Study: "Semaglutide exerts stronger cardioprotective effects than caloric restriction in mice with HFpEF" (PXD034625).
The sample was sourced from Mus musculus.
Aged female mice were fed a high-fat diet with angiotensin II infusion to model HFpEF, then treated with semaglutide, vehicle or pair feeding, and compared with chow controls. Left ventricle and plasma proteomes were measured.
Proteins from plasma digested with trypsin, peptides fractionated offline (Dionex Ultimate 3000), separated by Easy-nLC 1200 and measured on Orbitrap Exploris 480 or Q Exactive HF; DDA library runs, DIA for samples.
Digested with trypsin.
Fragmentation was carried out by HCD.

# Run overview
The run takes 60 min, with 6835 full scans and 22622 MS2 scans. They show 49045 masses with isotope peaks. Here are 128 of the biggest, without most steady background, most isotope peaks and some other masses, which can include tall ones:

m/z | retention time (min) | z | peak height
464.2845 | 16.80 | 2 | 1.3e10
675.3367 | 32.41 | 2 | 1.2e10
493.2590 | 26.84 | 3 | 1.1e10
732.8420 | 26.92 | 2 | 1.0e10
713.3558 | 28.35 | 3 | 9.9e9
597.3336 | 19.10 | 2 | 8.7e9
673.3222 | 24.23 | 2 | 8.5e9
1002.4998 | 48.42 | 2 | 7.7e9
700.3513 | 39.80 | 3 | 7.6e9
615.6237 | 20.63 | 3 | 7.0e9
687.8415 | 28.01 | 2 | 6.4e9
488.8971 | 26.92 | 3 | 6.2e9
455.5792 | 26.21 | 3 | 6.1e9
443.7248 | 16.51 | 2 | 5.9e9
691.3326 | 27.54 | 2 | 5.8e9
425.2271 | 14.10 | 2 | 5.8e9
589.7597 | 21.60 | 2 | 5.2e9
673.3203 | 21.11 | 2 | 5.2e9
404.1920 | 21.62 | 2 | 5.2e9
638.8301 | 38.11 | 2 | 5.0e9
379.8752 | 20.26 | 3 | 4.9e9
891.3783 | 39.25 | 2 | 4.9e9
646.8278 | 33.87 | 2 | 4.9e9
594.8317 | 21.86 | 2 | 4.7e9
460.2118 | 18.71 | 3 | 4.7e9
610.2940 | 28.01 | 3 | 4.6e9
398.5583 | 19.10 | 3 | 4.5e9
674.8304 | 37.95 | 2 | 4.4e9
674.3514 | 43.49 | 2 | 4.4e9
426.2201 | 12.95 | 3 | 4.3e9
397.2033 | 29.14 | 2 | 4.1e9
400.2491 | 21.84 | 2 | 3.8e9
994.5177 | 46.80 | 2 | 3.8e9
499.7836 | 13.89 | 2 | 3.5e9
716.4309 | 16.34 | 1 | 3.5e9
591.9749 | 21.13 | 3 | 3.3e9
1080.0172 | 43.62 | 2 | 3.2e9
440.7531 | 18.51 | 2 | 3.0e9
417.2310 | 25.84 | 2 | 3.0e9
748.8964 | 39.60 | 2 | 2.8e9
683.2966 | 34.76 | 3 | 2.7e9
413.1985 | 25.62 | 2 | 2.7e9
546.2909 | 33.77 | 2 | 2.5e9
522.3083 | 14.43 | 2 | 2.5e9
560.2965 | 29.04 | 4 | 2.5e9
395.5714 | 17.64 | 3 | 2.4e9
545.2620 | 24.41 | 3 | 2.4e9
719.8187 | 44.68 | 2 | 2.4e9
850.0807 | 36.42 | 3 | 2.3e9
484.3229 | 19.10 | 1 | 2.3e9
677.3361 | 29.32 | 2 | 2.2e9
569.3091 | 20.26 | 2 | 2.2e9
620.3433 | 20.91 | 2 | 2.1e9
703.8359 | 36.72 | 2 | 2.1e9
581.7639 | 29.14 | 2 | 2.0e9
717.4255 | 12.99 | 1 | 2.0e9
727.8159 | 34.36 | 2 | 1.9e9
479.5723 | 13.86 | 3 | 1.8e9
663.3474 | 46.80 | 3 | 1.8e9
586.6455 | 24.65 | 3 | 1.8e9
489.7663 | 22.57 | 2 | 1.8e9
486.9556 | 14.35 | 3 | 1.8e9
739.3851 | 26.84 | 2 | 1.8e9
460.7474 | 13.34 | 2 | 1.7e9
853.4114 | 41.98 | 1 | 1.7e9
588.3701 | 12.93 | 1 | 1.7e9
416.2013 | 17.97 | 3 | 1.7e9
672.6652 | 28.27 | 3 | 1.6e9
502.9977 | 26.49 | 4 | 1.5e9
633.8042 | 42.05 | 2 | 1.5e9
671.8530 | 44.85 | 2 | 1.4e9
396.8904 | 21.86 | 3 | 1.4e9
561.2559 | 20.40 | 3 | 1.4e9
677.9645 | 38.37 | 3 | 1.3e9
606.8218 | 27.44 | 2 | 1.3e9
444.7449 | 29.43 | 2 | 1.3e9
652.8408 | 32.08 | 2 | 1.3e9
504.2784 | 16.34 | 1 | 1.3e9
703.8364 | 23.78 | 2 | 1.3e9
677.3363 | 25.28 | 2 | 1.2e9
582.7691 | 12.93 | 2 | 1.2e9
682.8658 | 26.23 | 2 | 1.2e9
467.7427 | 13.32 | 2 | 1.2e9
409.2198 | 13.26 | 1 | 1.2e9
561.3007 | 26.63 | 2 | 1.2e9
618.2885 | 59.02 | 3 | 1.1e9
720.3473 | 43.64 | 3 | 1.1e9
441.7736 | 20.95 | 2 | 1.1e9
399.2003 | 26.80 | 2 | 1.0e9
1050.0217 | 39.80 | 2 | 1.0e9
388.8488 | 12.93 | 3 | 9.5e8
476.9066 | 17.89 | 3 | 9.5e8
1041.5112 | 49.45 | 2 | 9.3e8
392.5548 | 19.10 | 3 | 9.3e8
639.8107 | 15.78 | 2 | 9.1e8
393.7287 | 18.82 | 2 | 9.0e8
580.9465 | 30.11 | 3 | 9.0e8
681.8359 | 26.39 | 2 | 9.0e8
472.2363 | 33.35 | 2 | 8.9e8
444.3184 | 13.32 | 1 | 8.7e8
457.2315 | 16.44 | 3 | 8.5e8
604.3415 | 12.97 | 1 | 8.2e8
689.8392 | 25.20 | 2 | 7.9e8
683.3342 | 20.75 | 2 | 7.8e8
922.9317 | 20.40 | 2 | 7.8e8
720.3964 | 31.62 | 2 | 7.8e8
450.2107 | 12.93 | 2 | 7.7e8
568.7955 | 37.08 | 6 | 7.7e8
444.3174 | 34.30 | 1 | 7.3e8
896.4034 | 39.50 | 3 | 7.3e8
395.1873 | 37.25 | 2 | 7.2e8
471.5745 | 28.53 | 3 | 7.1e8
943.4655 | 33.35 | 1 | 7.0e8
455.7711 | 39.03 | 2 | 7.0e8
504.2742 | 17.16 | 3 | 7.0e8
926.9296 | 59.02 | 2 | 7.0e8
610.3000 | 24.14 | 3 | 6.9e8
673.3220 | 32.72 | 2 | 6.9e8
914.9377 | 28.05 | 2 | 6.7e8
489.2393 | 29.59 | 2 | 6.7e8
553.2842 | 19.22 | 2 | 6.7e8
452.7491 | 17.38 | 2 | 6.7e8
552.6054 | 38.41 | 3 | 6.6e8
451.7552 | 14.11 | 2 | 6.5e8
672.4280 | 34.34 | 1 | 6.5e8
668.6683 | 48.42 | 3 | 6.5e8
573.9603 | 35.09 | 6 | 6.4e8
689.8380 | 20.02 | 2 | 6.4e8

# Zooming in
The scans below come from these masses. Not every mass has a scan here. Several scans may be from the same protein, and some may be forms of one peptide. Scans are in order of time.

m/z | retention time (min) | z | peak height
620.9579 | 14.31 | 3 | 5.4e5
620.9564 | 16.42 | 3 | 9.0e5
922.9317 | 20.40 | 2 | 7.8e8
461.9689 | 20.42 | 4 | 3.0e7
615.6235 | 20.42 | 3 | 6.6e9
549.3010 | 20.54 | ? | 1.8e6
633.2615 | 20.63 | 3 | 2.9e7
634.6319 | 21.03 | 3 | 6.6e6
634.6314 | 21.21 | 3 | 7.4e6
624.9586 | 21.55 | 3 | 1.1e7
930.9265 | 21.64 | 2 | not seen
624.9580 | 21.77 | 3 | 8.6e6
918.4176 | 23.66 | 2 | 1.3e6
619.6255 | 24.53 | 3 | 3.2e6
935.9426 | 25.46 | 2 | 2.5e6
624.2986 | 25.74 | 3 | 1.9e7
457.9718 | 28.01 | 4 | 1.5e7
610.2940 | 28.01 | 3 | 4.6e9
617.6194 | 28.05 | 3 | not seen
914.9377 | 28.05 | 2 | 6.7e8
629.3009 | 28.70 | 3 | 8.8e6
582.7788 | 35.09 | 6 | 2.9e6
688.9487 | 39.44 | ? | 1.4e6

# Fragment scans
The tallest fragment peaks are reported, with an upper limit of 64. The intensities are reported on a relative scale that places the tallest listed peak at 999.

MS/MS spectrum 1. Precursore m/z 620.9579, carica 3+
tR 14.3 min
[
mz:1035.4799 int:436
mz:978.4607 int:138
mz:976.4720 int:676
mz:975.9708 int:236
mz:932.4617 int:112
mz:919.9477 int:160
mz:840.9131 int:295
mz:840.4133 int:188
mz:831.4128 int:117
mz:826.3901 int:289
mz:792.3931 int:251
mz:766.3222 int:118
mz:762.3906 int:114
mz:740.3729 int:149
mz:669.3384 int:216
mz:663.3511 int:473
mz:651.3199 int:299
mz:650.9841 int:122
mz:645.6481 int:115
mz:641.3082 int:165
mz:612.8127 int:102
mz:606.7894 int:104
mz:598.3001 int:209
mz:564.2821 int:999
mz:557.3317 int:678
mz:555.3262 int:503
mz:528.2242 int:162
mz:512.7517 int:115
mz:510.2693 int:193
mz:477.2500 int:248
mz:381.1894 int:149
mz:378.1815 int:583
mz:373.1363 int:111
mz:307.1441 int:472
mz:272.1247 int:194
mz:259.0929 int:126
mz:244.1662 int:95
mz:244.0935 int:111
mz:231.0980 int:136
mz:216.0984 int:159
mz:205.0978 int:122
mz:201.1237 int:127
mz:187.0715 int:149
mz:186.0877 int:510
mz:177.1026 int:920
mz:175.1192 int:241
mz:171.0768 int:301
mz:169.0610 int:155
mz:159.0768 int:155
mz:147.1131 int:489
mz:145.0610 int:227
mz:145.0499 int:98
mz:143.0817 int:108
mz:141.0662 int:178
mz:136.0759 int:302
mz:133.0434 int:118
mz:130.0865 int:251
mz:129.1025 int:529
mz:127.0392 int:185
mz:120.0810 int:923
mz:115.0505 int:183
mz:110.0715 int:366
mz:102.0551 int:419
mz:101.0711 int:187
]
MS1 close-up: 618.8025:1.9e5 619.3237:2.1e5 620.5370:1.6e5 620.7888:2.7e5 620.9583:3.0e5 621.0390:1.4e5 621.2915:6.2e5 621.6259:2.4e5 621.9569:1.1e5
Shortlist:
1. ANLM(+15.99)H(+15.99)NLGGEEVSVAC(+57.02)K (more likely than not)
Protein: Alpha-2-HS-glycoprotein (Ahsg, P29699), if the peptide is right
Fragment matches:
y1: 147.1131
y2: 307.1441
y3: 378.1815
y4: 477.2500
y5: 564.2821
y6: 663.3511
y7: 792.3931
y9: 978.4607
y10: 1035.4799
b2: 186.0877
b7: 826.3901
y1-H2O: 129.1025
y1-NH3: 130.0865
b2-NH3: 169.0610
b7-CH4SO: 762.3906
int. GGE: 244.0935
int. GGEE: 373.1363
int. H(+15.99)NL: 381.1894
int. NLM(+15.99)H(+15.99): 528.2242
Imm-E: 102.0551
Imm-H: 110.0715
Imm-C(cam): 133.0434

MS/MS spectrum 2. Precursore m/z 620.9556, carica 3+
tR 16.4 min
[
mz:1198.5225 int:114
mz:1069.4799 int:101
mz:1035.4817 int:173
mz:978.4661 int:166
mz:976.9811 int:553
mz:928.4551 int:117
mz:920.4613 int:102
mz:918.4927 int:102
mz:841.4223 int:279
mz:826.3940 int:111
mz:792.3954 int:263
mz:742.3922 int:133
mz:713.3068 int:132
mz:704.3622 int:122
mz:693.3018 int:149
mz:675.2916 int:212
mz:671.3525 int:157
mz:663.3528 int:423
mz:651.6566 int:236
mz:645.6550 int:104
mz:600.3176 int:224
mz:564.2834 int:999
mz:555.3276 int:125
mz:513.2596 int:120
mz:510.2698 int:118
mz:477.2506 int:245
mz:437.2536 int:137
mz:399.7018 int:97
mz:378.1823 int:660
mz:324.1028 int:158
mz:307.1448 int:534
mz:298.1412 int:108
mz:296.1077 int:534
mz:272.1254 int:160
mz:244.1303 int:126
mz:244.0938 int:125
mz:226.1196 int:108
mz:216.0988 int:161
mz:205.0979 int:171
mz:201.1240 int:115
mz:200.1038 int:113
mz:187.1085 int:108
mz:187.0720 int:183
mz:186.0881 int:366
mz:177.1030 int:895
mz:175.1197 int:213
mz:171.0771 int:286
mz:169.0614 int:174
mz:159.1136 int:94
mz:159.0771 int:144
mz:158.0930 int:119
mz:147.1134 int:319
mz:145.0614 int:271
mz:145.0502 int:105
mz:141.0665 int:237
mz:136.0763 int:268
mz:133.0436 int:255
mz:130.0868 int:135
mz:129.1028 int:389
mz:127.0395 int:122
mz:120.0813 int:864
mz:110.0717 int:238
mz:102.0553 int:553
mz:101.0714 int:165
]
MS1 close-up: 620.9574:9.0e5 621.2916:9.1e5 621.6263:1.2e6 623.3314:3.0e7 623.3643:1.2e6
Shortlist:
1. ANLM(+31.99)HNLGGEEVSVAC(+57.02)K (highly likely)
Protein: Alpha-2-HS-glycoprotein (Ahsg, P29699)
Fragment matches:
y1: 147.1134
y2: 307.1448
y3: 378.1823
y4: 477.2506
y5: 564.2834
y6: 663.3528
y7: 792.3954
y9: 978.4661
y10: 1035.4817
b2: 186.0881
b6: 713.3068
b7: 826.3940
b10: 1069.4799
b11: 1198.5225
y1-H2O: 129.1028
y1-NH3: 130.0868
b2-NH3: 169.0614
a2: 158.0930
int. GGE: 244.0938
Imm-E: 102.0553
Imm-H: 110.0717
Imm-C(cam): 133.0436

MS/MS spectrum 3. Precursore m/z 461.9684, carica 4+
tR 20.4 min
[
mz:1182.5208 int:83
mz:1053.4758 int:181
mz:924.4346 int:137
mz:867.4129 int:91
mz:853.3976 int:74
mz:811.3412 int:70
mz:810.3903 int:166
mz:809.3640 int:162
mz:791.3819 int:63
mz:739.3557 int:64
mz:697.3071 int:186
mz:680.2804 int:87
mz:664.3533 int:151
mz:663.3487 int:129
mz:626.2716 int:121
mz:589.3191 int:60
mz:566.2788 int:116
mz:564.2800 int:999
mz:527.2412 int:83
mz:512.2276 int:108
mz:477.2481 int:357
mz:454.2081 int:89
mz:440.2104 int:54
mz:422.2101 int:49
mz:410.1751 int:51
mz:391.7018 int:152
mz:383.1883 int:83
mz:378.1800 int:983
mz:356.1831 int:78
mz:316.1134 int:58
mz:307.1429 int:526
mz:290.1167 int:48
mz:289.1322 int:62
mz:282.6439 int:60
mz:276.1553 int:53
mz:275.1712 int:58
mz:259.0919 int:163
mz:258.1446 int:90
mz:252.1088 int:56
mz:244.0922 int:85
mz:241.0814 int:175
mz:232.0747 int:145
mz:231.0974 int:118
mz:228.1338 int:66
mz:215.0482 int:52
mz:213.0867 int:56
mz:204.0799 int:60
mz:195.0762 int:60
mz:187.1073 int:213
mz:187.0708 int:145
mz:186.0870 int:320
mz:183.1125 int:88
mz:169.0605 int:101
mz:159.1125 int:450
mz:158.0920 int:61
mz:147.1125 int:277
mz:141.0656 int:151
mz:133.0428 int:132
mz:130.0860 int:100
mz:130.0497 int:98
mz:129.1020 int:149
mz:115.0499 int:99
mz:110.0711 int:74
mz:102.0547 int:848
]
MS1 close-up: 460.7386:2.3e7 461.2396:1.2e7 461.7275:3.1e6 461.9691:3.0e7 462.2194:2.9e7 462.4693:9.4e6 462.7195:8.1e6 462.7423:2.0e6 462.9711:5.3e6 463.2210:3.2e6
Against scan 2, the neutral mass is about 16.00 Da lighter. Shared peaks include scan 2's b2, y1, y2, y3, y4, y5 and y6. Shifted by that mass: scan 2's b6 to 697.3071, b7 to 810.3903, b10 to 1053.4758, b11 to 1182.5208.
Shortlist:
1. ANLM(+15.99)HNLGGEEVSVAC(+57.02)K (highly likely)
Protein: Alpha-2-HS-glycoprotein (Ahsg, P29699)
Fragment matches:
y1: 147.1125
y2: 307.1429
y3: 378.1800
y4: 477.2481
y5: 564.2800
y5(2+): 282.6439
y6: 663.3487
b2: 186.0870
b6: 697.3071
b7: 810.3903
b8: 867.4129
b9: 924.4346
b10: 1053.4758
b10(2+): 527.2412
b11: 1182.5208
y1-H2O: 129.1020
y1-NH3: 130.0860
y2-H2O: 289.1322
y2-NH3: 290.1167
b2-NH3: 169.0605
b6-NH3: 680.2804
b9-NH3(2+): 454.2081
a2: 158.0920
int. GG: 115.0499
int. VS-CO: 159.1125
int. GE: 187.0708
int. VS: 187.1073
int. AC(+57.02)-CO: 204.0799
int. NL: 228.1338
int. EE-CO: 231.0974
int. AC(+57.02): 232.0747
int. EE-H2O: 241.0814
int. GGE: 244.0922
int. HN: 252.1088
int. SVA: 258.1446
int. EE: 259.0919
int. GEE: 316.1134
int. NLM(+15.99)H: 512.2276
Imm-E: 102.0547
Imm-H: 110.0711
Imm-C(cam): 133.0428

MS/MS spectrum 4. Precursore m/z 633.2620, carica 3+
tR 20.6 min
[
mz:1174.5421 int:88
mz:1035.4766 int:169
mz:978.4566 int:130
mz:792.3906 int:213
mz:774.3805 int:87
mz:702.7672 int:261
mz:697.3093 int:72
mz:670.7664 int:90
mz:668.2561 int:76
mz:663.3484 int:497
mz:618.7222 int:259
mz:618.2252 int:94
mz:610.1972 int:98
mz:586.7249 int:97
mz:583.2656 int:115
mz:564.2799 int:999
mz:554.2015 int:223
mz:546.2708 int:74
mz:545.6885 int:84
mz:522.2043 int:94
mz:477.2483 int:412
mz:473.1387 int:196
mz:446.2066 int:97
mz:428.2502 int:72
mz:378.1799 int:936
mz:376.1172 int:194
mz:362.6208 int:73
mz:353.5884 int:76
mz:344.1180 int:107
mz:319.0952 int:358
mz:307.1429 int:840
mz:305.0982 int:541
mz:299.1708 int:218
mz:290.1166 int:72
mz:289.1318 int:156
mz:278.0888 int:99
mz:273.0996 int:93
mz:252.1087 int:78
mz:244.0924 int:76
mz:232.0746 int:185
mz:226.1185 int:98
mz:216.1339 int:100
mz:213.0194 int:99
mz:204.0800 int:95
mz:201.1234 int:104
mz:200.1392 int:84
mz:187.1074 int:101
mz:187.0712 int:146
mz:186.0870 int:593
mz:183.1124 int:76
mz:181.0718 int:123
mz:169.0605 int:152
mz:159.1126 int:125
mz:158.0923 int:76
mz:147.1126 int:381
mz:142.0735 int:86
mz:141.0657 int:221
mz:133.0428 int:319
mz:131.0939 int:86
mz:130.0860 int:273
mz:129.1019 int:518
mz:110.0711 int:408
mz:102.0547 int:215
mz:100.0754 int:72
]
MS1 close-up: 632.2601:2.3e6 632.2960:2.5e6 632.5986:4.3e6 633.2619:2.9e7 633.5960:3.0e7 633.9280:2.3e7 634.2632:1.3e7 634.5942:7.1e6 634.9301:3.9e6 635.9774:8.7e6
Shortlist: no reliable match

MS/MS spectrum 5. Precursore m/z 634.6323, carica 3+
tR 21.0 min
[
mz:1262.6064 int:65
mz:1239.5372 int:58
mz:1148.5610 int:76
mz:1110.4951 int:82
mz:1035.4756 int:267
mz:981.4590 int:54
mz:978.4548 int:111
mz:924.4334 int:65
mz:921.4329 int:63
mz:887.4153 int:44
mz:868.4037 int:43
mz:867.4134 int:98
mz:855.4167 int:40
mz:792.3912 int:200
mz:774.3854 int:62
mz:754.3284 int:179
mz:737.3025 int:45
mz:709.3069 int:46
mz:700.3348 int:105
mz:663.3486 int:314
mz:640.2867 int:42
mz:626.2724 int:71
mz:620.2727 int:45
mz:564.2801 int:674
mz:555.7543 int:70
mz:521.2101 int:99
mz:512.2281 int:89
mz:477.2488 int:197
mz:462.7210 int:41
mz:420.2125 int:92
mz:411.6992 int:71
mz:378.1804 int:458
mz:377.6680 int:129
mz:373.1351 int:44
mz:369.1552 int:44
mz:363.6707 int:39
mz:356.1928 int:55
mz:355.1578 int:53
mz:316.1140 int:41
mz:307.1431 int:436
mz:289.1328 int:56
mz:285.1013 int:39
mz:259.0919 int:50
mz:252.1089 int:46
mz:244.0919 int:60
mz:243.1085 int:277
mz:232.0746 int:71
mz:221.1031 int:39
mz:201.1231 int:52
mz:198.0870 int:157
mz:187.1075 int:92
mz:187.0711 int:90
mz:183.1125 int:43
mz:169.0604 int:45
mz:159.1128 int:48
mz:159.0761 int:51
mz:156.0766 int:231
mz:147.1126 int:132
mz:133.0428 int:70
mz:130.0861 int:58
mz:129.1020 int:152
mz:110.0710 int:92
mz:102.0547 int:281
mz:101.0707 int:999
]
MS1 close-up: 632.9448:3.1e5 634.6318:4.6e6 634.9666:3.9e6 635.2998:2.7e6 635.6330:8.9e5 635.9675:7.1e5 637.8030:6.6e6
Against scan 3, this peptide measures about 57.03 Da heavier. Recurring here: scan 3's y1, y2, y3, y4, y5 and y6. Moved by the same mass: that scan's b6 to 754.3284, b7 to 867.4134, b8 to 924.4334, b9 to 981.4590, b10 to 1110.4951.
Shortlist:
1. (+57.02)-ANLM(+15.99)HNLGGEEVSVAC(+57.02)K (highly likely)
Protein: Alpha-2-HS-glycoprotein (Ahsg, P29699)
Fragment matches:
y1: 147.1126
y2: 307.1431
y3: 378.1804
y4: 477.2488
y5: 564.2801
y6: 663.3486
y7: 792.3912
y8: 921.4329
y9: 978.4548
y10: 1035.4756
y11: 1148.5610
y12: 1262.6064
y13(2+): 700.3348
y16(2+): 887.4153
b2: 243.1085
b3: 356.1928
b5: 640.2867
b6: 754.3284
b6(2+): 377.6680
b7: 867.4134
b8: 924.4334
b8(2+): 462.7210
b9: 981.4590
b10: 1110.4951
b10(2+): 555.7543
b11: 1239.5372
b11(2+): 620.2727
y1-H2O: 129.1020
y1-NH3: 130.0861
y2-H2O: 289.1328
y7-H2O: 774.3854
y16-CH4SO(2+): 855.4167
b6-NH3: 737.3025
b6-NH3(2+): 369.1552
a1: 101.0707
int. GE-CO: 159.0761
int. VS-CO: 159.1128
int. GE-H2O: 169.0604
int. GE: 187.0711
int. VS: 187.1075
int. AC(+57.02): 232.0746
int. GGE: 244.0919
int. HN: 252.1089
int. EE: 259.0919
int. M(+15.99)H: 285.1013
int. GEE: 316.1140
int. GGEE: 373.1351
int. NLM(+15.99)H: 512.2281
Imm-E: 102.0547
Imm-H: 110.0710
Imm-C(cam): 133.0428

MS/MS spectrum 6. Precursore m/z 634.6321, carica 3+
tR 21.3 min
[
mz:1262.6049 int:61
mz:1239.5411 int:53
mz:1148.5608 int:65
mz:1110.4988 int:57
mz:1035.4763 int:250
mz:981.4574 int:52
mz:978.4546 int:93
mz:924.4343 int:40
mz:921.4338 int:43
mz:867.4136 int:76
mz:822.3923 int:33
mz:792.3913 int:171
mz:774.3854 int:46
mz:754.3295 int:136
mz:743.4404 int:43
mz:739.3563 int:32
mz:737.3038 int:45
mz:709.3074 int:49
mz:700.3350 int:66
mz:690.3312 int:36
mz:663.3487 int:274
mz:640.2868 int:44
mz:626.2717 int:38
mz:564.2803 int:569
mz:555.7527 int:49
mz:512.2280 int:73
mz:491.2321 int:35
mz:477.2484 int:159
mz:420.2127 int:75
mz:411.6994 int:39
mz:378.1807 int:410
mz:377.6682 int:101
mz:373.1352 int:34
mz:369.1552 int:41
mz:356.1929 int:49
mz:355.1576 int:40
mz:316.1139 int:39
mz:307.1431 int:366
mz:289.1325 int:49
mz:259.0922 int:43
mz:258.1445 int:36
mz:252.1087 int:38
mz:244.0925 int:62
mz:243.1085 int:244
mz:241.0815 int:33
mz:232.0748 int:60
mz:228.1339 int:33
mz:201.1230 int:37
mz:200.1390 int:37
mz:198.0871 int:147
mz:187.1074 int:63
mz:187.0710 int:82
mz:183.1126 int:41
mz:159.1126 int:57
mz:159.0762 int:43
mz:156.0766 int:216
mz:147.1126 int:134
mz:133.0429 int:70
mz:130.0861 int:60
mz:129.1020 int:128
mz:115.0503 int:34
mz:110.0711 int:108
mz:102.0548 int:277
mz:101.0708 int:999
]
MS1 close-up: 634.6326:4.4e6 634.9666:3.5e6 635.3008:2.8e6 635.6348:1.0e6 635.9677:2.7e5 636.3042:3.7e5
The same precursor as scan 5 and at about the same time. Recurring here: that scan's y6, y7, y8, y9, y10, y11, y12 and y13(2+).
Shortlist:
1. (+57.02)-ANLM(+15.99)HNLGGEEVSVAC(+57.02)K (more likely than not)
Protein: Alpha-2-HS-glycoprotein (Ahsg, P29699), if the peptide is right
Fragment matches:
y1: 147.1126
y2: 307.1431
y3: 378.1807
y4: 477.2484
y5: 564.2803
y6: 663.3487
y7: 792.3913
y8: 921.4338
y9: 978.4546
y10: 1035.4763
y11: 1148.5608
y12: 1262.6049
y13(2+): 700.3350
b2: 243.1085
b3: 356.1929
b5: 640.2868
b6: 754.3295
b6(2+): 377.6682
b7: 867.4136
b8: 924.4343
b9: 981.4574
b9(2+): 491.2321
b10: 1110.4988
b10(2+): 555.7527
b11: 1239.5411
y1-H2O: 129.1020
y1-NH3: 130.0861
y2-H2O: 289.1325
y7-H2O: 774.3854
b6-CH4SO: 690.3312
b6-NH3: 737.3038
b6-NH3(2+): 369.1552
a1: 101.0708
int. GG: 115.0503
int. GE-CO: 159.0762
int. VS-CO: 159.1126
int. GE: 187.0710
int. VS: 187.1074
int. NL-CO: 200.1390
int. NL: 228.1339
int. AC(+57.02): 232.0748
int. EE-H2O: 241.0815
int. GGE: 244.0925
int. HN: 252.1087
int. SVA: 258.1445
int. EE: 259.0922
int. GEE: 316.1139
int. GGEE: 373.1352
int. NLM(+15.99)H: 512.2280
Imm-E: 102.0548
Imm-H: 110.0711
Imm-C(cam): 133.0429

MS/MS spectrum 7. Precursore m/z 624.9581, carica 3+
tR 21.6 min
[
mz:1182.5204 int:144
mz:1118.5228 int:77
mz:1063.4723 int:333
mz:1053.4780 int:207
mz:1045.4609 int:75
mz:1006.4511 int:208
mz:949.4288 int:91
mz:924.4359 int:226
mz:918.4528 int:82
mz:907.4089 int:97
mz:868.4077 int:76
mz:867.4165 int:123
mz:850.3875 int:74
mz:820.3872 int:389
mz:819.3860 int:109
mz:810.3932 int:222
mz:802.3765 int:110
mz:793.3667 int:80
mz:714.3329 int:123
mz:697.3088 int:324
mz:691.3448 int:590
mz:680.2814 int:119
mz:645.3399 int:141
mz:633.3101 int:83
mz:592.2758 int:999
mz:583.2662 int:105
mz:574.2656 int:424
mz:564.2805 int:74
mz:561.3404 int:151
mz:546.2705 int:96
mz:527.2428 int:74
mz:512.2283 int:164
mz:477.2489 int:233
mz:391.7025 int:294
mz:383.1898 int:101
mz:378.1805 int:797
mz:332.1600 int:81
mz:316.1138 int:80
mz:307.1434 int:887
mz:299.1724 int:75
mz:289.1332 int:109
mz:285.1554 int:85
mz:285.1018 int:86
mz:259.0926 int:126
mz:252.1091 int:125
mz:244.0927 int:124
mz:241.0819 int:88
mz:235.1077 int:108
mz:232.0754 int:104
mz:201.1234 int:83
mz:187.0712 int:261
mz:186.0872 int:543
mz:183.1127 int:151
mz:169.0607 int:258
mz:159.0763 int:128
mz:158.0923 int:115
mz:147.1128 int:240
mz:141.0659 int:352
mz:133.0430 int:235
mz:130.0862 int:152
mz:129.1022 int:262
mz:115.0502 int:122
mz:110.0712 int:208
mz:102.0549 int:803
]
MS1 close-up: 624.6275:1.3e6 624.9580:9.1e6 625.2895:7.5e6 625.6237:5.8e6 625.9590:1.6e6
Relative to scan 3, this peptide measures about 28.01 Da heavier. Shared peaks include that scan's b9, b10, b10(2+), b11, y1, y2, y3 and y4. Shifted by that mass: that scan's y5 to 592.2758, y6 to 691.3448.
Shortlist:
1. ANLM(+15.99)HNLGGEEVS(+27.99)VAC(+57.02)K (highly likely)
Protein: Alpha-2-HS-glycoprotein (Ahsg, P29699)
Fragment matches:
y1: 147.1128
y2: 307.1434
y3: 378.1805
y4: 477.2489
y5: 592.2758
y6: 691.3448
y7: 820.3872
y8: 949.4288
y9: 1006.4511
y10: 1063.4723
y13(2+): 714.3329
b2: 186.0872
b3: 299.1724
b5: 583.2662
b6: 697.3088
b7: 810.3932
b8: 867.4165
b9: 924.4359
b10: 1053.4780
b10(2+): 527.2428
b11: 1182.5204
y1-H2O: 129.1022
y1-NH3: 130.0862
y2-H2O: 289.1332
y5-H2O: 574.2656
y7-H2O: 802.3765
y10-H2O: 1045.4609
b2-NH3: 169.0607
b6-CH4SO: 633.3101
b6-NH3: 680.2814
b7-NH3: 793.3667
b8-NH3: 850.3875
b9-NH3: 907.4089
b11-CH4SO: 1118.5228
a2: 158.0923
int. GG: 115.0502
int. GE-CO: 159.0763
int. GE: 187.0712
int. AC(+57.02): 232.0754
int. EE-H2O: 241.0819
int. GGE: 244.0927
int. HN: 252.1091
int. EE: 259.0926
int. M(+15.99)H: 285.1018
int. NLG: 285.1554
int. GEE: 316.1138
int. NLM(+15.99)H: 512.2283
Imm-E: 102.0549
Imm-H: 110.0712
Imm-C(cam): 133.0430

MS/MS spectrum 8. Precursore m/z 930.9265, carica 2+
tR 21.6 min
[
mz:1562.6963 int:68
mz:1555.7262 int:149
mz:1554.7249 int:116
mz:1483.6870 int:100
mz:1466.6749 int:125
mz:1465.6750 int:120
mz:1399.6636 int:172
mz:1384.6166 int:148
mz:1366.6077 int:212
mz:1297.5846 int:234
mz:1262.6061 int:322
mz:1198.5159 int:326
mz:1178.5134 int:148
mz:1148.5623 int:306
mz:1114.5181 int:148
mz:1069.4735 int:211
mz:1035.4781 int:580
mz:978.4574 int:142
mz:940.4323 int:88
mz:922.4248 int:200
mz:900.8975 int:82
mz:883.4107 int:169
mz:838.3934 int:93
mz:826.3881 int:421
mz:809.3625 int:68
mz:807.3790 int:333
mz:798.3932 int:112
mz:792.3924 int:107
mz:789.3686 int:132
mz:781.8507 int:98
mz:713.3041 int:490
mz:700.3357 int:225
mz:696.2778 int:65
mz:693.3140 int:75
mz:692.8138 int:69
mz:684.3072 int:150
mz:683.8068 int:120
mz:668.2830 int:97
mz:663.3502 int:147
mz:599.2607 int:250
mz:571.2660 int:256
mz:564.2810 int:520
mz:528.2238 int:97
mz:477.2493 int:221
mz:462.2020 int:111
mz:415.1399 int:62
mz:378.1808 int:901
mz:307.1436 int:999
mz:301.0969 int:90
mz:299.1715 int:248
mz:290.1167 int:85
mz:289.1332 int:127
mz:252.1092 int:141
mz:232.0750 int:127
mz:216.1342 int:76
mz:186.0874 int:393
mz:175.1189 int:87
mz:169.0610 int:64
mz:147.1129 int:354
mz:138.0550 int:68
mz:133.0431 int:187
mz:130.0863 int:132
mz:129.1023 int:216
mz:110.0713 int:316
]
The same neutral mass as scan 2, at another charge, but 5 min later. Shared peaks include that scan's y2, y3, y4, y5, y6, y7, y9 and y10.
Shortlist:
1. ANLM(+31.99)HNLGGEEVSVAC(+57.02)K (highly likely)
Protein: Alpha-2-HS-glycoprotein (Ahsg, P29699)
Fragment matches:
y1: 147.1129
y2: 307.1436
y3: 378.1808
y4: 477.2493
y5: 564.2810
y6: 663.3502
y7: 792.3924
y9: 978.4574
y10: 1035.4781
y11: 1148.5623
y12: 1262.6061
y13: 1399.6636
y13(2+): 700.3357
y14: 1562.6963
y14(2+): 781.8507
y15(2+): 838.3934
b2: 186.0874
b3: 299.1715
b4: 462.2020
b5: 599.2607
b6: 713.3041
b7: 826.3881
b8: 883.4107
b9: 940.4323
b10: 1069.4735
b11: 1198.5159
b12: 1297.5846
b13: 1384.6166
b13(2+): 692.8138
b14: 1483.6870
b15: 1554.7249
y1-H2O: 129.1023
y1-NH3: 130.0863
y2-H2O: 289.1332
y2-NH3: 290.1167
b2-NH3: 169.0610
b6-NH3: 696.2778
b7-NH3: 809.3625
b13-H2O: 1366.6077
b13-H2O(2+): 683.8068
b14-H2O: 1465.6750
a5: 571.2660
a7: 798.3932
parent-NH3(2+): 922.4248
int. AC(+57.02): 232.0750
int. HN: 252.1092
int. M(+31.99)H: 301.0969
int. M(+31.99)HN: 415.1399
int. NLM(+31.99)H: 528.2238
Imm-H: 110.0713
Imm-C(cam): 133.0431
b13-H2O(2+) isotope: 684.3072
b13(2+) isotope: 693.3140
b14-H2O isotope: 1466.6749
b15 isotope: 1555.7262

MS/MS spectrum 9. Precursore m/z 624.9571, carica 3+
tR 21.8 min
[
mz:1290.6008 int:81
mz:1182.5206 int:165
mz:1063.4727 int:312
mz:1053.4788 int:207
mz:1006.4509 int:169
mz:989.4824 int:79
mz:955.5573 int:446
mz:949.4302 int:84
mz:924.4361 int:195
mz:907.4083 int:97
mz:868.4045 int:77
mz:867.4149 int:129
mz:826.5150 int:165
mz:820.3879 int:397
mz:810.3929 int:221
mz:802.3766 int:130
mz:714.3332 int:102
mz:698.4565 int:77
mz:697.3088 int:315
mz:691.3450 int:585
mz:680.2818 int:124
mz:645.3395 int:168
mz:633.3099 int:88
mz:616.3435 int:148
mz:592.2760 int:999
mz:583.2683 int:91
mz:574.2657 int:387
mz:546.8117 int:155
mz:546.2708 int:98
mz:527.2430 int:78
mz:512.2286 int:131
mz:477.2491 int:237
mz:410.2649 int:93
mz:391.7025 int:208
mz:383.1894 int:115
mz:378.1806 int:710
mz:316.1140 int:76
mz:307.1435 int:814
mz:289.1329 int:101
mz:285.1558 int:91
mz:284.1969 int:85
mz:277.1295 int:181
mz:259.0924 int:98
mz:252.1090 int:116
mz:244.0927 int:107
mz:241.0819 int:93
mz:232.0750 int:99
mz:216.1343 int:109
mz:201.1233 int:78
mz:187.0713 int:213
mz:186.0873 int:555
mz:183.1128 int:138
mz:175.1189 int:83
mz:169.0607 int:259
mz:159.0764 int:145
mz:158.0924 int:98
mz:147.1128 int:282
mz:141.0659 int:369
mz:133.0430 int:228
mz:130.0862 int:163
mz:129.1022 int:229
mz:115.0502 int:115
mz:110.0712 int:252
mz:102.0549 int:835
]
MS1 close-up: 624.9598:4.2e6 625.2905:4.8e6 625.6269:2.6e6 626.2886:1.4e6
The same precursor as scan 7 and at about the same time. Shared peaks include that scan's y4, y5, y6, y7, y8, y9, y10 and y13(2+).
Shortlist:
1. ANLM(+15.99)HNLGGEEVS(+27.99)VAC(+57.02)K (highly likely)
Protein: Alpha-2-HS-glycoprotein (Ahsg, P29699)
Fragment matches:
y1: 147.1128
y2: 307.1435
y3: 378.1806
y4: 477.2491
y5: 592.2760
y6: 691.3450
y7: 820.3879
y8: 949.4302
y9: 1006.4509
y10: 1063.4727
y12: 1290.6008
y13(2+): 714.3332
b2: 186.0873
b5: 583.2683
b6: 697.3088
b7: 810.3929
b8: 867.4149
b9: 924.4361
b10: 1053.4788
b10(2+): 527.2430
b11: 1182.5206
y1-H2O: 129.1022
y1-NH3: 130.0862
y2-H2O: 289.1329
y5-H2O: 574.2657
y7-H2O: 802.3766
b2-NH3: 169.0607
b6-CH4SO: 633.3099
b6-NH3: 680.2818
b9-NH3: 907.4083
b10-CH4SO: 989.4824
a2: 158.0924
int. GG: 115.0502
int. GE-CO: 159.0764
int. GE: 187.0713
int. AC(+57.02): 232.0750
int. EE-H2O: 241.0819
int. GGE: 244.0927
int. HN: 252.1090
int. EE: 259.0924
int. NLG: 285.1558
int. GEE: 316.1140
int. NLM(+15.99)H: 512.2286
Imm-E: 102.0549
Imm-H: 110.0712
Imm-C(cam): 133.0430

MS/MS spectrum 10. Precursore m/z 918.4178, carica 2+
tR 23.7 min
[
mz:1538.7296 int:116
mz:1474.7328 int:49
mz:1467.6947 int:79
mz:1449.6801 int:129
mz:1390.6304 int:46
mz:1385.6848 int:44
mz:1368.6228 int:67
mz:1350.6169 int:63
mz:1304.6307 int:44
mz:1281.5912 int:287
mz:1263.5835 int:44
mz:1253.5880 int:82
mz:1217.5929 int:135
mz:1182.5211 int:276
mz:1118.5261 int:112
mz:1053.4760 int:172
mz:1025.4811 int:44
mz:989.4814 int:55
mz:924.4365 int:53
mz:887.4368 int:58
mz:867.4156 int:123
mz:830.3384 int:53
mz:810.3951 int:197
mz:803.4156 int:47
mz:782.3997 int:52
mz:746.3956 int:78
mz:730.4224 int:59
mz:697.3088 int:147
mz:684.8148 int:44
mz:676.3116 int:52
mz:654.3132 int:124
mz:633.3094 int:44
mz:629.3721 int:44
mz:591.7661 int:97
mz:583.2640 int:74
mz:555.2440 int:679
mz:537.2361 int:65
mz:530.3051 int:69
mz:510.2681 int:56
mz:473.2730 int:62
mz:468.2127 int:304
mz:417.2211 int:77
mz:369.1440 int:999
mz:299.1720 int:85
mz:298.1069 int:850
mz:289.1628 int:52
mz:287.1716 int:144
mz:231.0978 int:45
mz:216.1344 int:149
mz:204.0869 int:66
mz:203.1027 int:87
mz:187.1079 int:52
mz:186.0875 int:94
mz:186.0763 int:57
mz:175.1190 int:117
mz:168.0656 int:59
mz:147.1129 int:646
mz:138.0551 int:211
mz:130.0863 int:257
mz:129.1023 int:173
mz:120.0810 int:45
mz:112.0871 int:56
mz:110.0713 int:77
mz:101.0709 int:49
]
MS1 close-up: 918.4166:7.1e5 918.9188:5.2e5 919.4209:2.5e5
Against scan 3, this peptide measures about 9.02 Da lighter. The peaks in common include that scan's b2, b6, b7, b8, b9, b10, b11 and y1. Moved by the same mass: that scan's y4 to 468.2127, y5 to 555.2440, y6 to 654.3132.
Shortlist:
1. ANLM(+15.99)HNLGGEEVSVAC(+47.98)K (highly likely)
Protein: Alpha-2-HS-glycoprotein (Ahsg, P29699)
Fragment matches:
y1: 147.1129
y2: 298.1069
y3: 369.1440
y4: 468.2127
y5: 555.2440
y6: 654.3132
y13: 1390.6304
b2: 186.0875
b3: 299.1720
b5: 583.2640
b6: 697.3088
b7: 810.3951
b8: 867.4156
b9: 924.4365
b10: 1053.4760
b11: 1182.5211
b11(2+): 591.7661
b12: 1281.5912
b13: 1368.6228
b13(2+): 684.8148
b14: 1467.6947
b15: 1538.7296
y1-H2O: 129.1023
y1-NH3: 130.0863
y5-H2O: 537.2361
b6-CH4SO: 633.3094
b7-CH4SO: 746.3956
b8-CH4SO: 803.4156
b10-CH4SO: 989.4814
b11-CH4SO: 1118.5261
b12-CH4SO: 1217.5929
b12-H2O: 1263.5835
b13-CH4SO: 1304.6307
b13-H2O: 1350.6169
b14-H2O: 1449.6801
b15-CH4SO: 1474.7328
a7: 782.3997
a10: 1025.4811
a12: 1253.5880
int. VS: 187.1079
Imm-H: 110.0713

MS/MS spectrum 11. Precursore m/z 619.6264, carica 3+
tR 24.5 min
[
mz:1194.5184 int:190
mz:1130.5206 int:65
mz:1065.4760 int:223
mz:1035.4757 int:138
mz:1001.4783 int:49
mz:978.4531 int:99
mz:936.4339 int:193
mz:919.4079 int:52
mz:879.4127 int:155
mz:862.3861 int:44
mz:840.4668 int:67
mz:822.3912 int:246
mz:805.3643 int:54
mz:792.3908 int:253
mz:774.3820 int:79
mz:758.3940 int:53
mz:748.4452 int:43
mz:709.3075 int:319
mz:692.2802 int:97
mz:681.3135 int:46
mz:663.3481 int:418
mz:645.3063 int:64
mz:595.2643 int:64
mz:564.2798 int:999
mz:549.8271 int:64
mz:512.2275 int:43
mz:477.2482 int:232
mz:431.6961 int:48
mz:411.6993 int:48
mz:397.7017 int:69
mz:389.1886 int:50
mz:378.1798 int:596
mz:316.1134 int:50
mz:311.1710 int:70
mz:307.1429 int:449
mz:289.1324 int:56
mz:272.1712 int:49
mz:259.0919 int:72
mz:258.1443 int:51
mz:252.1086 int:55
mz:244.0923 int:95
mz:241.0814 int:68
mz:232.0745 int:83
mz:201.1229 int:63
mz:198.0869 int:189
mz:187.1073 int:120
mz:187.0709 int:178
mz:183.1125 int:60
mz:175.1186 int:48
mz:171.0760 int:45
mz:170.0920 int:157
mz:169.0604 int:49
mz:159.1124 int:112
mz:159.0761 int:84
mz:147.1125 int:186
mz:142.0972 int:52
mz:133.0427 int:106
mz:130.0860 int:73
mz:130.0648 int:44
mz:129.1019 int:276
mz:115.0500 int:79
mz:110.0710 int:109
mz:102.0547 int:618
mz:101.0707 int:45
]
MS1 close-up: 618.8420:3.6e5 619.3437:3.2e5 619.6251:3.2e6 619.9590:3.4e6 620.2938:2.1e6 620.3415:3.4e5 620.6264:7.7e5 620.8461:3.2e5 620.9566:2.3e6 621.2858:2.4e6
Compared with scan 9, the neutral mass is about 15.99 Da lighter. Recurring here: scan 9's y1, y2, y3 and y4.
Shortlist:
1. (+27.99)-ANLMHNLGGEEVSVAC(+57.02)K (about even)
Protein: Alpha-2-HS-glycoprotein (Ahsg, P29699), if the peptide is right
Fragment matches:
y1: 147.1125
y2: 307.1429
y3: 378.1798
y4: 477.2482
y5: 564.2798
y6: 663.3481
y7: 792.3908
y9: 978.4531
y10: 1035.4757
b5: 595.2643
b6: 709.3075
b7: 822.3912
b7(2+): 411.6993
b8: 879.4127
b9: 936.4339
b10: 1065.4760
b11: 1194.5184
y1-H2O: 129.1019
y1-NH3: 130.0860
y7-H2O: 774.3820
b5-H2O(2+): 289.1324
b6-NH3: 692.2802
b7-NH3: 805.3643
b8-NH3: 862.3861
b8-NH3(2+): 431.6961
b9-NH3: 919.4079
a6: 681.3135
int. GG: 115.0500
int. GE-CO: 159.0761
int. VS-CO: 159.1124
int. GE-H2O: 169.0604
int. GE: 187.0709
int. VS: 187.1073
int. AC(+57.02): 232.0745
int. EE-H2O: 241.0814
int. GGE: 244.0923
int. HN: 252.1086
int. SVA: 258.1443
int. EE: 259.0919
int. GEE: 316.1134
Imm-E: 102.0547
Imm-H: 110.0710
Imm-C(cam): 133.0427

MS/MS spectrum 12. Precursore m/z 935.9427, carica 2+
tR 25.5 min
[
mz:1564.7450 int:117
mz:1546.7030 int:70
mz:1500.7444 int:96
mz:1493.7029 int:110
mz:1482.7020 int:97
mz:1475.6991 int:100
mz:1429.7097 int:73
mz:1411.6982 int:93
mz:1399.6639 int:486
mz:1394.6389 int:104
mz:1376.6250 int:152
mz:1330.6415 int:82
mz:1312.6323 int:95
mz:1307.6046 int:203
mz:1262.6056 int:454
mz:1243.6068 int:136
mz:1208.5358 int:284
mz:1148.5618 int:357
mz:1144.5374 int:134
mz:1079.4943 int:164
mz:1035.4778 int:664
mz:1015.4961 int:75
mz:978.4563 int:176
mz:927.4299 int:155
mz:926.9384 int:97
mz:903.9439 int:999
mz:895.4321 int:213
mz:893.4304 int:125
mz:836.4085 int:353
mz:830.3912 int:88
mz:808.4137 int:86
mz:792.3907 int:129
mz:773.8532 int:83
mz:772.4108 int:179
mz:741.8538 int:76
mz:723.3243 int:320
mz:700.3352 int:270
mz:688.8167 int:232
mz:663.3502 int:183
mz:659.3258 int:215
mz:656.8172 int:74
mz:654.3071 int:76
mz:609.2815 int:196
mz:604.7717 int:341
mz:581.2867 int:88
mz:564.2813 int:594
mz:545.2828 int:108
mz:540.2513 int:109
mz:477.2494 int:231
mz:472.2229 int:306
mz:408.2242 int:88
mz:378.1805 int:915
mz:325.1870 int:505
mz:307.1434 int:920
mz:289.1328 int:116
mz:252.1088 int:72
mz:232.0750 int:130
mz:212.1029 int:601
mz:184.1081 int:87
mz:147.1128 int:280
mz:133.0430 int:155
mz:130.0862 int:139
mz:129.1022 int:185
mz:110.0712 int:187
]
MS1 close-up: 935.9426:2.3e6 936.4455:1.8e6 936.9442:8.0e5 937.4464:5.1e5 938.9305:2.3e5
Compared with scan 3, this peptide measures about 26.03 Da heavier. Recurring here: scan 3's y1, y2, y3, y4, y5 and y6. Moved by the same mass, divided by the ion's charge: that scan's b6 to 723.3243, b7 to 836.4085, b8 to 893.4304, b10 to 1079.4943, b10(2+) to 540.2513.
Shortlist:
1. (+26.02)-ANLM(+15.99)HNLGGEEVSVAC(+57.02)K (more likely than not)
Protein: Alpha-2-HS-glycoprotein (Ahsg, P29699), if the peptide is right
Fragment matches:
y1: 147.1128
y2: 307.1434
y3: 378.1805
y4: 477.2494
y5: 564.2813
y6: 663.3502
y7: 792.3907
y9: 978.4563
y10: 1035.4778
y11: 1148.5618
y12: 1262.6056
y13: 1399.6639
y13(2+): 700.3352
y14: 1546.7030
y14(2+): 773.8532
y15(2+): 830.3912
b2: 212.1029
b3: 325.1870
b4: 472.2229
b5: 609.2815
b6: 723.3243
b7: 836.4085
b8: 893.4304
b10: 1079.4943
b10(2+): 540.2513
b11: 1208.5358
b11(2+): 604.7717
b12: 1307.6046
b12(2+): 654.3071
b13: 1394.6389
b14: 1493.7029
b15: 1564.7450
y1-H2O: 129.1022
y1-NH3: 130.0862
y2-H2O: 289.1328
y14-CH4SO: 1482.7020
y14-CH4SO(2+): 741.8538
b4-CH4SO: 408.2242
b5-CH4SO: 545.2828
b6-CH4SO: 659.3258
b7-CH4SO: 772.4108
b10-CH4SO: 1015.4961
b11-CH4SO: 1144.5374
b12-CH4SO: 1243.6068
b13-CH4SO: 1330.6415
b13-H2O: 1376.6250
b13-H2O(2+): 688.8167
b14-CH4SO: 1429.7097
b14-H2O: 1475.6991
b15-CH4SO: 1500.7444
a2: 184.1081
a5: 581.2867
a7: 808.4137
parent-CH4SO(2+): 903.9439
parent-H2O(2+): 926.9384
parent-NH3(2+): 927.4299
int. AC(+57.02): 232.0750
int. HN: 252.1088
Imm-H: 110.0712
Imm-C(cam): 133.0430

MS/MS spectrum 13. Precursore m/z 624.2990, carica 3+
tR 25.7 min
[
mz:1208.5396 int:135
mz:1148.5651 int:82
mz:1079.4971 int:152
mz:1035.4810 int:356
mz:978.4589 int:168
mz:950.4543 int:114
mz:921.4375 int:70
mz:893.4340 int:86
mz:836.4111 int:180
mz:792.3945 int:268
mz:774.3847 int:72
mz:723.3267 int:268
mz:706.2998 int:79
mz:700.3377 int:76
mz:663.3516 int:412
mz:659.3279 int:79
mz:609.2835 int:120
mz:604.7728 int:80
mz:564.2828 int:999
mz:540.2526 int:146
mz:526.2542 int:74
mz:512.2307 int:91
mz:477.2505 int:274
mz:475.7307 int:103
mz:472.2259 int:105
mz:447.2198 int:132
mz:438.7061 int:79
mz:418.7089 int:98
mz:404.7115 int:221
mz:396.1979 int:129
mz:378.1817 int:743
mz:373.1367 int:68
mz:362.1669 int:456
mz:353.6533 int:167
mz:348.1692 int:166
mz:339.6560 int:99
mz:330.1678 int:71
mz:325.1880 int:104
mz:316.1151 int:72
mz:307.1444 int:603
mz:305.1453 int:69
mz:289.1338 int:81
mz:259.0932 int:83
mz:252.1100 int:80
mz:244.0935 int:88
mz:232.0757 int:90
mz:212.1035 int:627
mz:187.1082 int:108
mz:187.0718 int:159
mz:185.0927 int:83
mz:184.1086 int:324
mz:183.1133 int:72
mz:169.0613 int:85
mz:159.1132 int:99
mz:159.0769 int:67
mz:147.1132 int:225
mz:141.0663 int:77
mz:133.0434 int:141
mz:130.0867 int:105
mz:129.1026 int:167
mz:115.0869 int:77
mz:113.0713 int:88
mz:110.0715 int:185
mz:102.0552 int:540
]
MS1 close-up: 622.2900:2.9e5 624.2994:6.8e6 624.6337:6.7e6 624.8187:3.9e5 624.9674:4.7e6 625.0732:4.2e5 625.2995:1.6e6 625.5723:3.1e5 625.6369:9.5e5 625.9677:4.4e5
Relative to scan 3, this peptide measures about 26.03 Da heavier. Recurring here: that scan's y1, y2, y3, y4, y5 and y6. Shifted by that mass: scan 3's b6 to 723.3267, b7 to 836.4111, b8 to 893.4340, b9 to 950.4543, b10 to 1079.4971.
Shortlist:
1. (+26.02)-ANLM(+15.99)HNLGGEEVSVAC(+57.02)K (more likely than not)
Protein: Alpha-2-HS-glycoprotein (Ahsg, P29699), if the peptide is right
Fragment matches:
y1: 147.1132
y2: 307.1444
y3: 378.1817
y4: 477.2505
y5: 564.2828
y6: 663.3516
y7: 792.3945
y8: 921.4375
y9: 978.4589
y10: 1035.4810
y11: 1148.5651
y13(2+): 700.3377
b2: 212.1035
b3: 325.1880
b4: 472.2259
b5: 609.2835
b5(2+): 305.1453
b6: 723.3267
b6(2+): 362.1669
b7: 836.4111
b7(2+): 418.7089
b8: 893.4340
b8(2+): 447.2198
b9: 950.4543
b9(2+): 475.7307
b10: 1079.4971
b10(2+): 540.2526
b11: 1208.5396
b11(2+): 604.7728
y1-H2O: 129.1026
y1-NH3: 130.0867
y2-H2O: 289.1338
y7-H2O: 774.3847
b6-CH4SO: 659.3279
b6-NH3: 706.2998
b6-NH3(2+): 353.6533
b8-NH3(2+): 438.7061
a2: 184.1086
int. GE-CO: 159.0769
int. VS-CO: 159.1132
int. GE-H2O: 169.0613
int. GE: 187.0718
int. VS: 187.1082
int. AC(+57.02): 232.0757
int. GGE: 244.0935
int. HN: 252.1100
int. EE: 259.0932
int. GEE: 316.1151
int. GGEE: 373.1367
int. NLM(+15.99)H: 512.2307
Imm-E: 102.0552
Imm-H: 110.0715
Imm-C(cam): 133.0434

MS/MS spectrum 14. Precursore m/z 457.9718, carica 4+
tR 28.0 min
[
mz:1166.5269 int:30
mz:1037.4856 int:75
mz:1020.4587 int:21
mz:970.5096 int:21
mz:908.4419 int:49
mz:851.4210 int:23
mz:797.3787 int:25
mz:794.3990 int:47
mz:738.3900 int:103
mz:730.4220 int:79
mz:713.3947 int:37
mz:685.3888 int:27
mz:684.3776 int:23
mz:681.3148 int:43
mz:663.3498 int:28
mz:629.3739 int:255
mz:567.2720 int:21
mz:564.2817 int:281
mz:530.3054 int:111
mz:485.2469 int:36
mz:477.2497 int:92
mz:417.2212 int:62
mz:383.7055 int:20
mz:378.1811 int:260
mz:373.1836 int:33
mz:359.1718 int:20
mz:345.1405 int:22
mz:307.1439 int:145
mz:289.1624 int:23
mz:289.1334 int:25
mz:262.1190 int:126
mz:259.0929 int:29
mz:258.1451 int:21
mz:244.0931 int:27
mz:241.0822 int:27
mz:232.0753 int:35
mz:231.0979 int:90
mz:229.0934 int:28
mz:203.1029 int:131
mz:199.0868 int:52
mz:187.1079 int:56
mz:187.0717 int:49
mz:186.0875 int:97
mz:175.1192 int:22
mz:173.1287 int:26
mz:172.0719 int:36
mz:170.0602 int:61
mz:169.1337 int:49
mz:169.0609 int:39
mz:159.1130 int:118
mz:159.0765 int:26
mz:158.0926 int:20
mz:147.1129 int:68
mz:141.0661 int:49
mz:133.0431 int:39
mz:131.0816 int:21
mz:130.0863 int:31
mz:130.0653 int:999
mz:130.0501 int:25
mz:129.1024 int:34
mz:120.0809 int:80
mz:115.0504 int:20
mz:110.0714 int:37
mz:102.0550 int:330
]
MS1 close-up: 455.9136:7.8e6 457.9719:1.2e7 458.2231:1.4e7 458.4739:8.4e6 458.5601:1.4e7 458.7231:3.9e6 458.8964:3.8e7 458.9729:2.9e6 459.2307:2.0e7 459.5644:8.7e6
Compared with scan 3, the neutral mass is about 15.99 Da lighter. Shared peaks include that scan's b2, y1, y2, y3, y4, y5 and y6. Moved by the same mass: that scan's b6 to 681.3148, b7 to 794.3990, b8 to 851.4210, b9 to 908.4419, b10 to 1037.4856.
Shortlist:
1. ANLMHNLGGEEVSVAC(+57.02)K (almost certain)
Protein: Alpha-2-HS-glycoprotein (Ahsg, P29699)
Fragment matches:
y1: 147.1129
y2: 307.1439
y3: 378.1811
y4: 477.2497
y5: 564.2817
y6: 663.3498
b2: 186.0875
b5: 567.2720
b6: 681.3148
b7: 794.3990
b8: 851.4210
b9: 908.4419
b10: 1037.4856
b11: 1166.5269
y1-H2O: 129.1024
y1-NH3: 130.0863
y2-H2O: 289.1334
b2-NH3: 169.0609
b10-NH3: 1020.4587
a2: 158.0926
int. GGE: 244.0931
int. SVA: 258.1451
Imm-E: 102.0550
Imm-H: 110.0714
Imm-C(cam): 133.0431
Likely also present: TENGGWTVIQNR, charge 3, m/z 458.90; its peaks: y1 175.1192, b2 231.0979, y2 289.1624, b3 345.1405, y3 417.2212, y4 530.3054, y5 629.3739, y6 730.4220

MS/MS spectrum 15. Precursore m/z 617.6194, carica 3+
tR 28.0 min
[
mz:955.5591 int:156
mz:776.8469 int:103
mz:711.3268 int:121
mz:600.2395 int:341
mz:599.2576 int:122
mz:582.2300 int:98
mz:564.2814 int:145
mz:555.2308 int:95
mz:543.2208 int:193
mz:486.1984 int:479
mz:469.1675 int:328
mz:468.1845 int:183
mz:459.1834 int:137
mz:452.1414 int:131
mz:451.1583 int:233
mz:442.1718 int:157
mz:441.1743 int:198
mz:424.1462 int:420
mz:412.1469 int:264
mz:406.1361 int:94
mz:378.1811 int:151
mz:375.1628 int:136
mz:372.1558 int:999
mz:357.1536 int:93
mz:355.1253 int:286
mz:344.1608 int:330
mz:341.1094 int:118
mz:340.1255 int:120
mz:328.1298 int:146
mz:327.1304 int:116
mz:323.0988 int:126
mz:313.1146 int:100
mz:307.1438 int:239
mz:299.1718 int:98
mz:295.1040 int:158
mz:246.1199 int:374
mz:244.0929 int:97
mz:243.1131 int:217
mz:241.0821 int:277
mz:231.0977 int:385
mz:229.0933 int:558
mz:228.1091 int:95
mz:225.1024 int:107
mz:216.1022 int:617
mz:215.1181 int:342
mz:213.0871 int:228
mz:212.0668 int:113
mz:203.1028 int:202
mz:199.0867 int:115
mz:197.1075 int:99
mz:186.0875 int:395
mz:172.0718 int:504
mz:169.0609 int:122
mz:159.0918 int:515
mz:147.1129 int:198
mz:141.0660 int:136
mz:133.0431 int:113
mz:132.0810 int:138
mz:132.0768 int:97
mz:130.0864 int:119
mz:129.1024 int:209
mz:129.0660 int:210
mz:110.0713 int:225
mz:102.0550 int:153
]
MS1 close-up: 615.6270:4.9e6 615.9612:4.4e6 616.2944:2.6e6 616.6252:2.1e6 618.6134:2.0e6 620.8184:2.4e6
Shortlist:
1. ANLMHNLGGEEVSVAC(+57.02)K + a sodium ion in place of a proton (+21.982 Da) (site open) (about even)
Protein: Alpha-2-HS-glycoprotein (Ahsg, P29699), if the peptide is right
Fragment matches:
y1: 147.1129
y2: 307.1438
y3: 378.1811
y5: 564.2814
y13(2+): 711.3268
y14(2+): 776.8469
b2: 186.0875
b3: 299.1718
y1-H2O: 129.1024
y1-NH3: 130.0864
b2-NH3: 169.0609
Imm-E: 102.0550
Imm-H: 110.0713
Imm-C(cam): 133.0431

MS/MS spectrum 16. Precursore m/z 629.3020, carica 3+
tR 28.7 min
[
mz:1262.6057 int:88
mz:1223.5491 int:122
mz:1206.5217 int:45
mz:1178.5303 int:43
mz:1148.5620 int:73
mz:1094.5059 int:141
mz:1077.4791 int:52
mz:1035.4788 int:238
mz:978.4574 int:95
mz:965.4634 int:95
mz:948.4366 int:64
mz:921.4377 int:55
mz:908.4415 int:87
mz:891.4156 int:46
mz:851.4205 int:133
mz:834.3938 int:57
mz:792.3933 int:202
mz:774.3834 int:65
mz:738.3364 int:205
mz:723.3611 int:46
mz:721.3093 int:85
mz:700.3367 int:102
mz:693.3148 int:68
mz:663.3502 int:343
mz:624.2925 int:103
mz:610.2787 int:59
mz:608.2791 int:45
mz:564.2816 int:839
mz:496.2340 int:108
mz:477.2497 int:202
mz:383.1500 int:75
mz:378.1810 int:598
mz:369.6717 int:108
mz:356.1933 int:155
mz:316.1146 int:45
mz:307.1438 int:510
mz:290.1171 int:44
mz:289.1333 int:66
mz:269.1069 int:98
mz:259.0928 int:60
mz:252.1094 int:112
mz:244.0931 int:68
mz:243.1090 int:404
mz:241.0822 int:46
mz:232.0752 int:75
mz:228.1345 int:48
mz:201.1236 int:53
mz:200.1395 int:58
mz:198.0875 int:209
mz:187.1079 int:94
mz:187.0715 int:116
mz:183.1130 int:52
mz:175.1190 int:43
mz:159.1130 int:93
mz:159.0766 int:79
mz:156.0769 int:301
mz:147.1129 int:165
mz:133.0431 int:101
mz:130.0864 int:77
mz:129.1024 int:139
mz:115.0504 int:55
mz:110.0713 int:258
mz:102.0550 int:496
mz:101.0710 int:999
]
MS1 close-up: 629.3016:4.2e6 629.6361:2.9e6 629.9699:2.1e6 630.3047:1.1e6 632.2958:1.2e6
Relative to scan 14, the neutral mass is about 57.03 Da heavier. Shared peaks include scan 14's y1, y2, y3, y4, y5 and y6. Moved by the same mass: that scan's b2 to 243.1090, b5 to 624.2925, b6 to 738.3364, b7 to 851.4205, b8 to 908.4415.
Shortlist:
1. (+57.02)-ANLMHNLGGEEVSVAC(+57.02)K (more likely than not)
Protein: Alpha-2-HS-glycoprotein (Ahsg, P29699), if the peptide is right
Fragment matches:
y1: 147.1129
y2: 307.1438
y3: 378.1810
y4: 477.2497
y5: 564.2816
y6: 663.3502
y7: 792.3933
y8: 921.4377
y9: 978.4574
y10: 1035.4788
y11: 1148.5620
y12: 1262.6057
y13(2+): 700.3367
b2: 243.1090
b3: 356.1933
b5: 624.2925
b6: 738.3364
b6(2+): 369.6717
b7: 851.4205
b8: 908.4415
b9: 965.4634
b10: 1094.5059
b11: 1223.5491
y1-H2O: 129.1024
y1-NH3: 130.0864
y2-H2O: 289.1333
y2-NH3: 290.1171
y7-H2O: 774.3834
b6-NH3: 721.3093
b7-NH3: 834.3938
b8-NH3: 891.4156
b9-NH3: 948.4366
b10-NH3: 1077.4791
b11-NH3: 1206.5217
a1: 101.0710
int. GG: 115.0504
int. GE-CO: 159.0766
int. VS-CO: 159.1130
int. GE: 187.0715
int. VS: 187.1079
int. NL-CO: 200.1395
int. NL: 228.1345
int. AC(+57.02): 232.0752
int. EE-H2O: 241.0822
int. GGE: 244.0931
int. HN: 252.1094
int. EE: 259.0928
int. MH: 269.1069
int. GEE: 316.1146
int. MHN: 383.1500
int. NLMH: 496.2340
Imm-E: 102.0550
Imm-H: 110.0713
Imm-C(cam): 133.0431

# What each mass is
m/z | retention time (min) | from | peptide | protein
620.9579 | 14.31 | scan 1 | ANLM(+15.99)H(+15.99)NLGGEEVSVAC(+57.02)K (uncertain) | Ahsg, if the peptide is right
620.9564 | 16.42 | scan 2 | ANLM(+31.99)HNLGGEEVSVAC(+57.02)K | Ahsg
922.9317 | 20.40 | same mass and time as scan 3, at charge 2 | ANLM(+15.99)HNLGGEEVSVAC(+57.02)K | Ahsg
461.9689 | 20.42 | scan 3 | ANLM(+15.99)HNLGGEEVSVAC(+57.02)K | Ahsg
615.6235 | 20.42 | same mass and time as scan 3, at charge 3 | ANLM(+15.99)HNLGGEEVSVAC(+57.02)K | Ahsg
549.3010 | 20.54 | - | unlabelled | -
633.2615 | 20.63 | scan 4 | unlabelled | -
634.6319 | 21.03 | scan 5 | (+57.02)-ANLM(+15.99)HNLGGEEVSVAC(+57.02)K | Ahsg
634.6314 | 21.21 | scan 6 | (+57.02)-ANLM(+15.99)HNLGGEEVSVAC(+57.02)K (uncertain) | Ahsg, if the peptide is right
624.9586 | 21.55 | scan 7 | ANLM(+15.99)HNLGGEEVS(+27.99)VAC(+57.02)K | Ahsg
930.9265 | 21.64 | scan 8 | ANLM(+31.99)HNLGGEEVSVAC(+57.02)K | Ahsg
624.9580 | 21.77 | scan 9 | ANLM(+15.99)HNLGGEEVS(+27.99)VAC(+57.02)K | Ahsg
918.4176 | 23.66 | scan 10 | ANLM(+15.99)HNLGGEEVSVAC(+47.98)K | Ahsg
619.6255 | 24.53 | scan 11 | (+27.99)-ANLMHNLGGEEVSVAC(+57.02)K (uncertain) | Ahsg, if the peptide is right
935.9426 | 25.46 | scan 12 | (+26.02)-ANLM(+15.99)HNLGGEEVSVAC(+57.02)K (uncertain) | Ahsg, if the peptide is right
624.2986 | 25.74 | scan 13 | (+26.02)-ANLM(+15.99)HNLGGEEVSVAC(+57.02)K (uncertain) | Ahsg, if the peptide is right
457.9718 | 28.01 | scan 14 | ANLMHNLGGEEVSVAC(+57.02)K | Ahsg
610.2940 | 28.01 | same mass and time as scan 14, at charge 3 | ANLMHNLGGEEVSVAC(+57.02)K | Ahsg
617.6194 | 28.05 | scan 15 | ANLMHNLGGEEVSVAC(+57.02)K, carrying a sodium ion in place of a proton (+21.982 Da) at an undetermined site (only a guess) | Ahsg, if the peptide is right
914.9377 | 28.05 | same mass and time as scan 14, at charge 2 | ANLMHNLGGEEVSVAC(+57.02)K | Ahsg
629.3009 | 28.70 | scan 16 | (+57.02)-ANLMHNLGGEEVSVAC(+57.02)K (uncertain) | Ahsg, if the peptide is right
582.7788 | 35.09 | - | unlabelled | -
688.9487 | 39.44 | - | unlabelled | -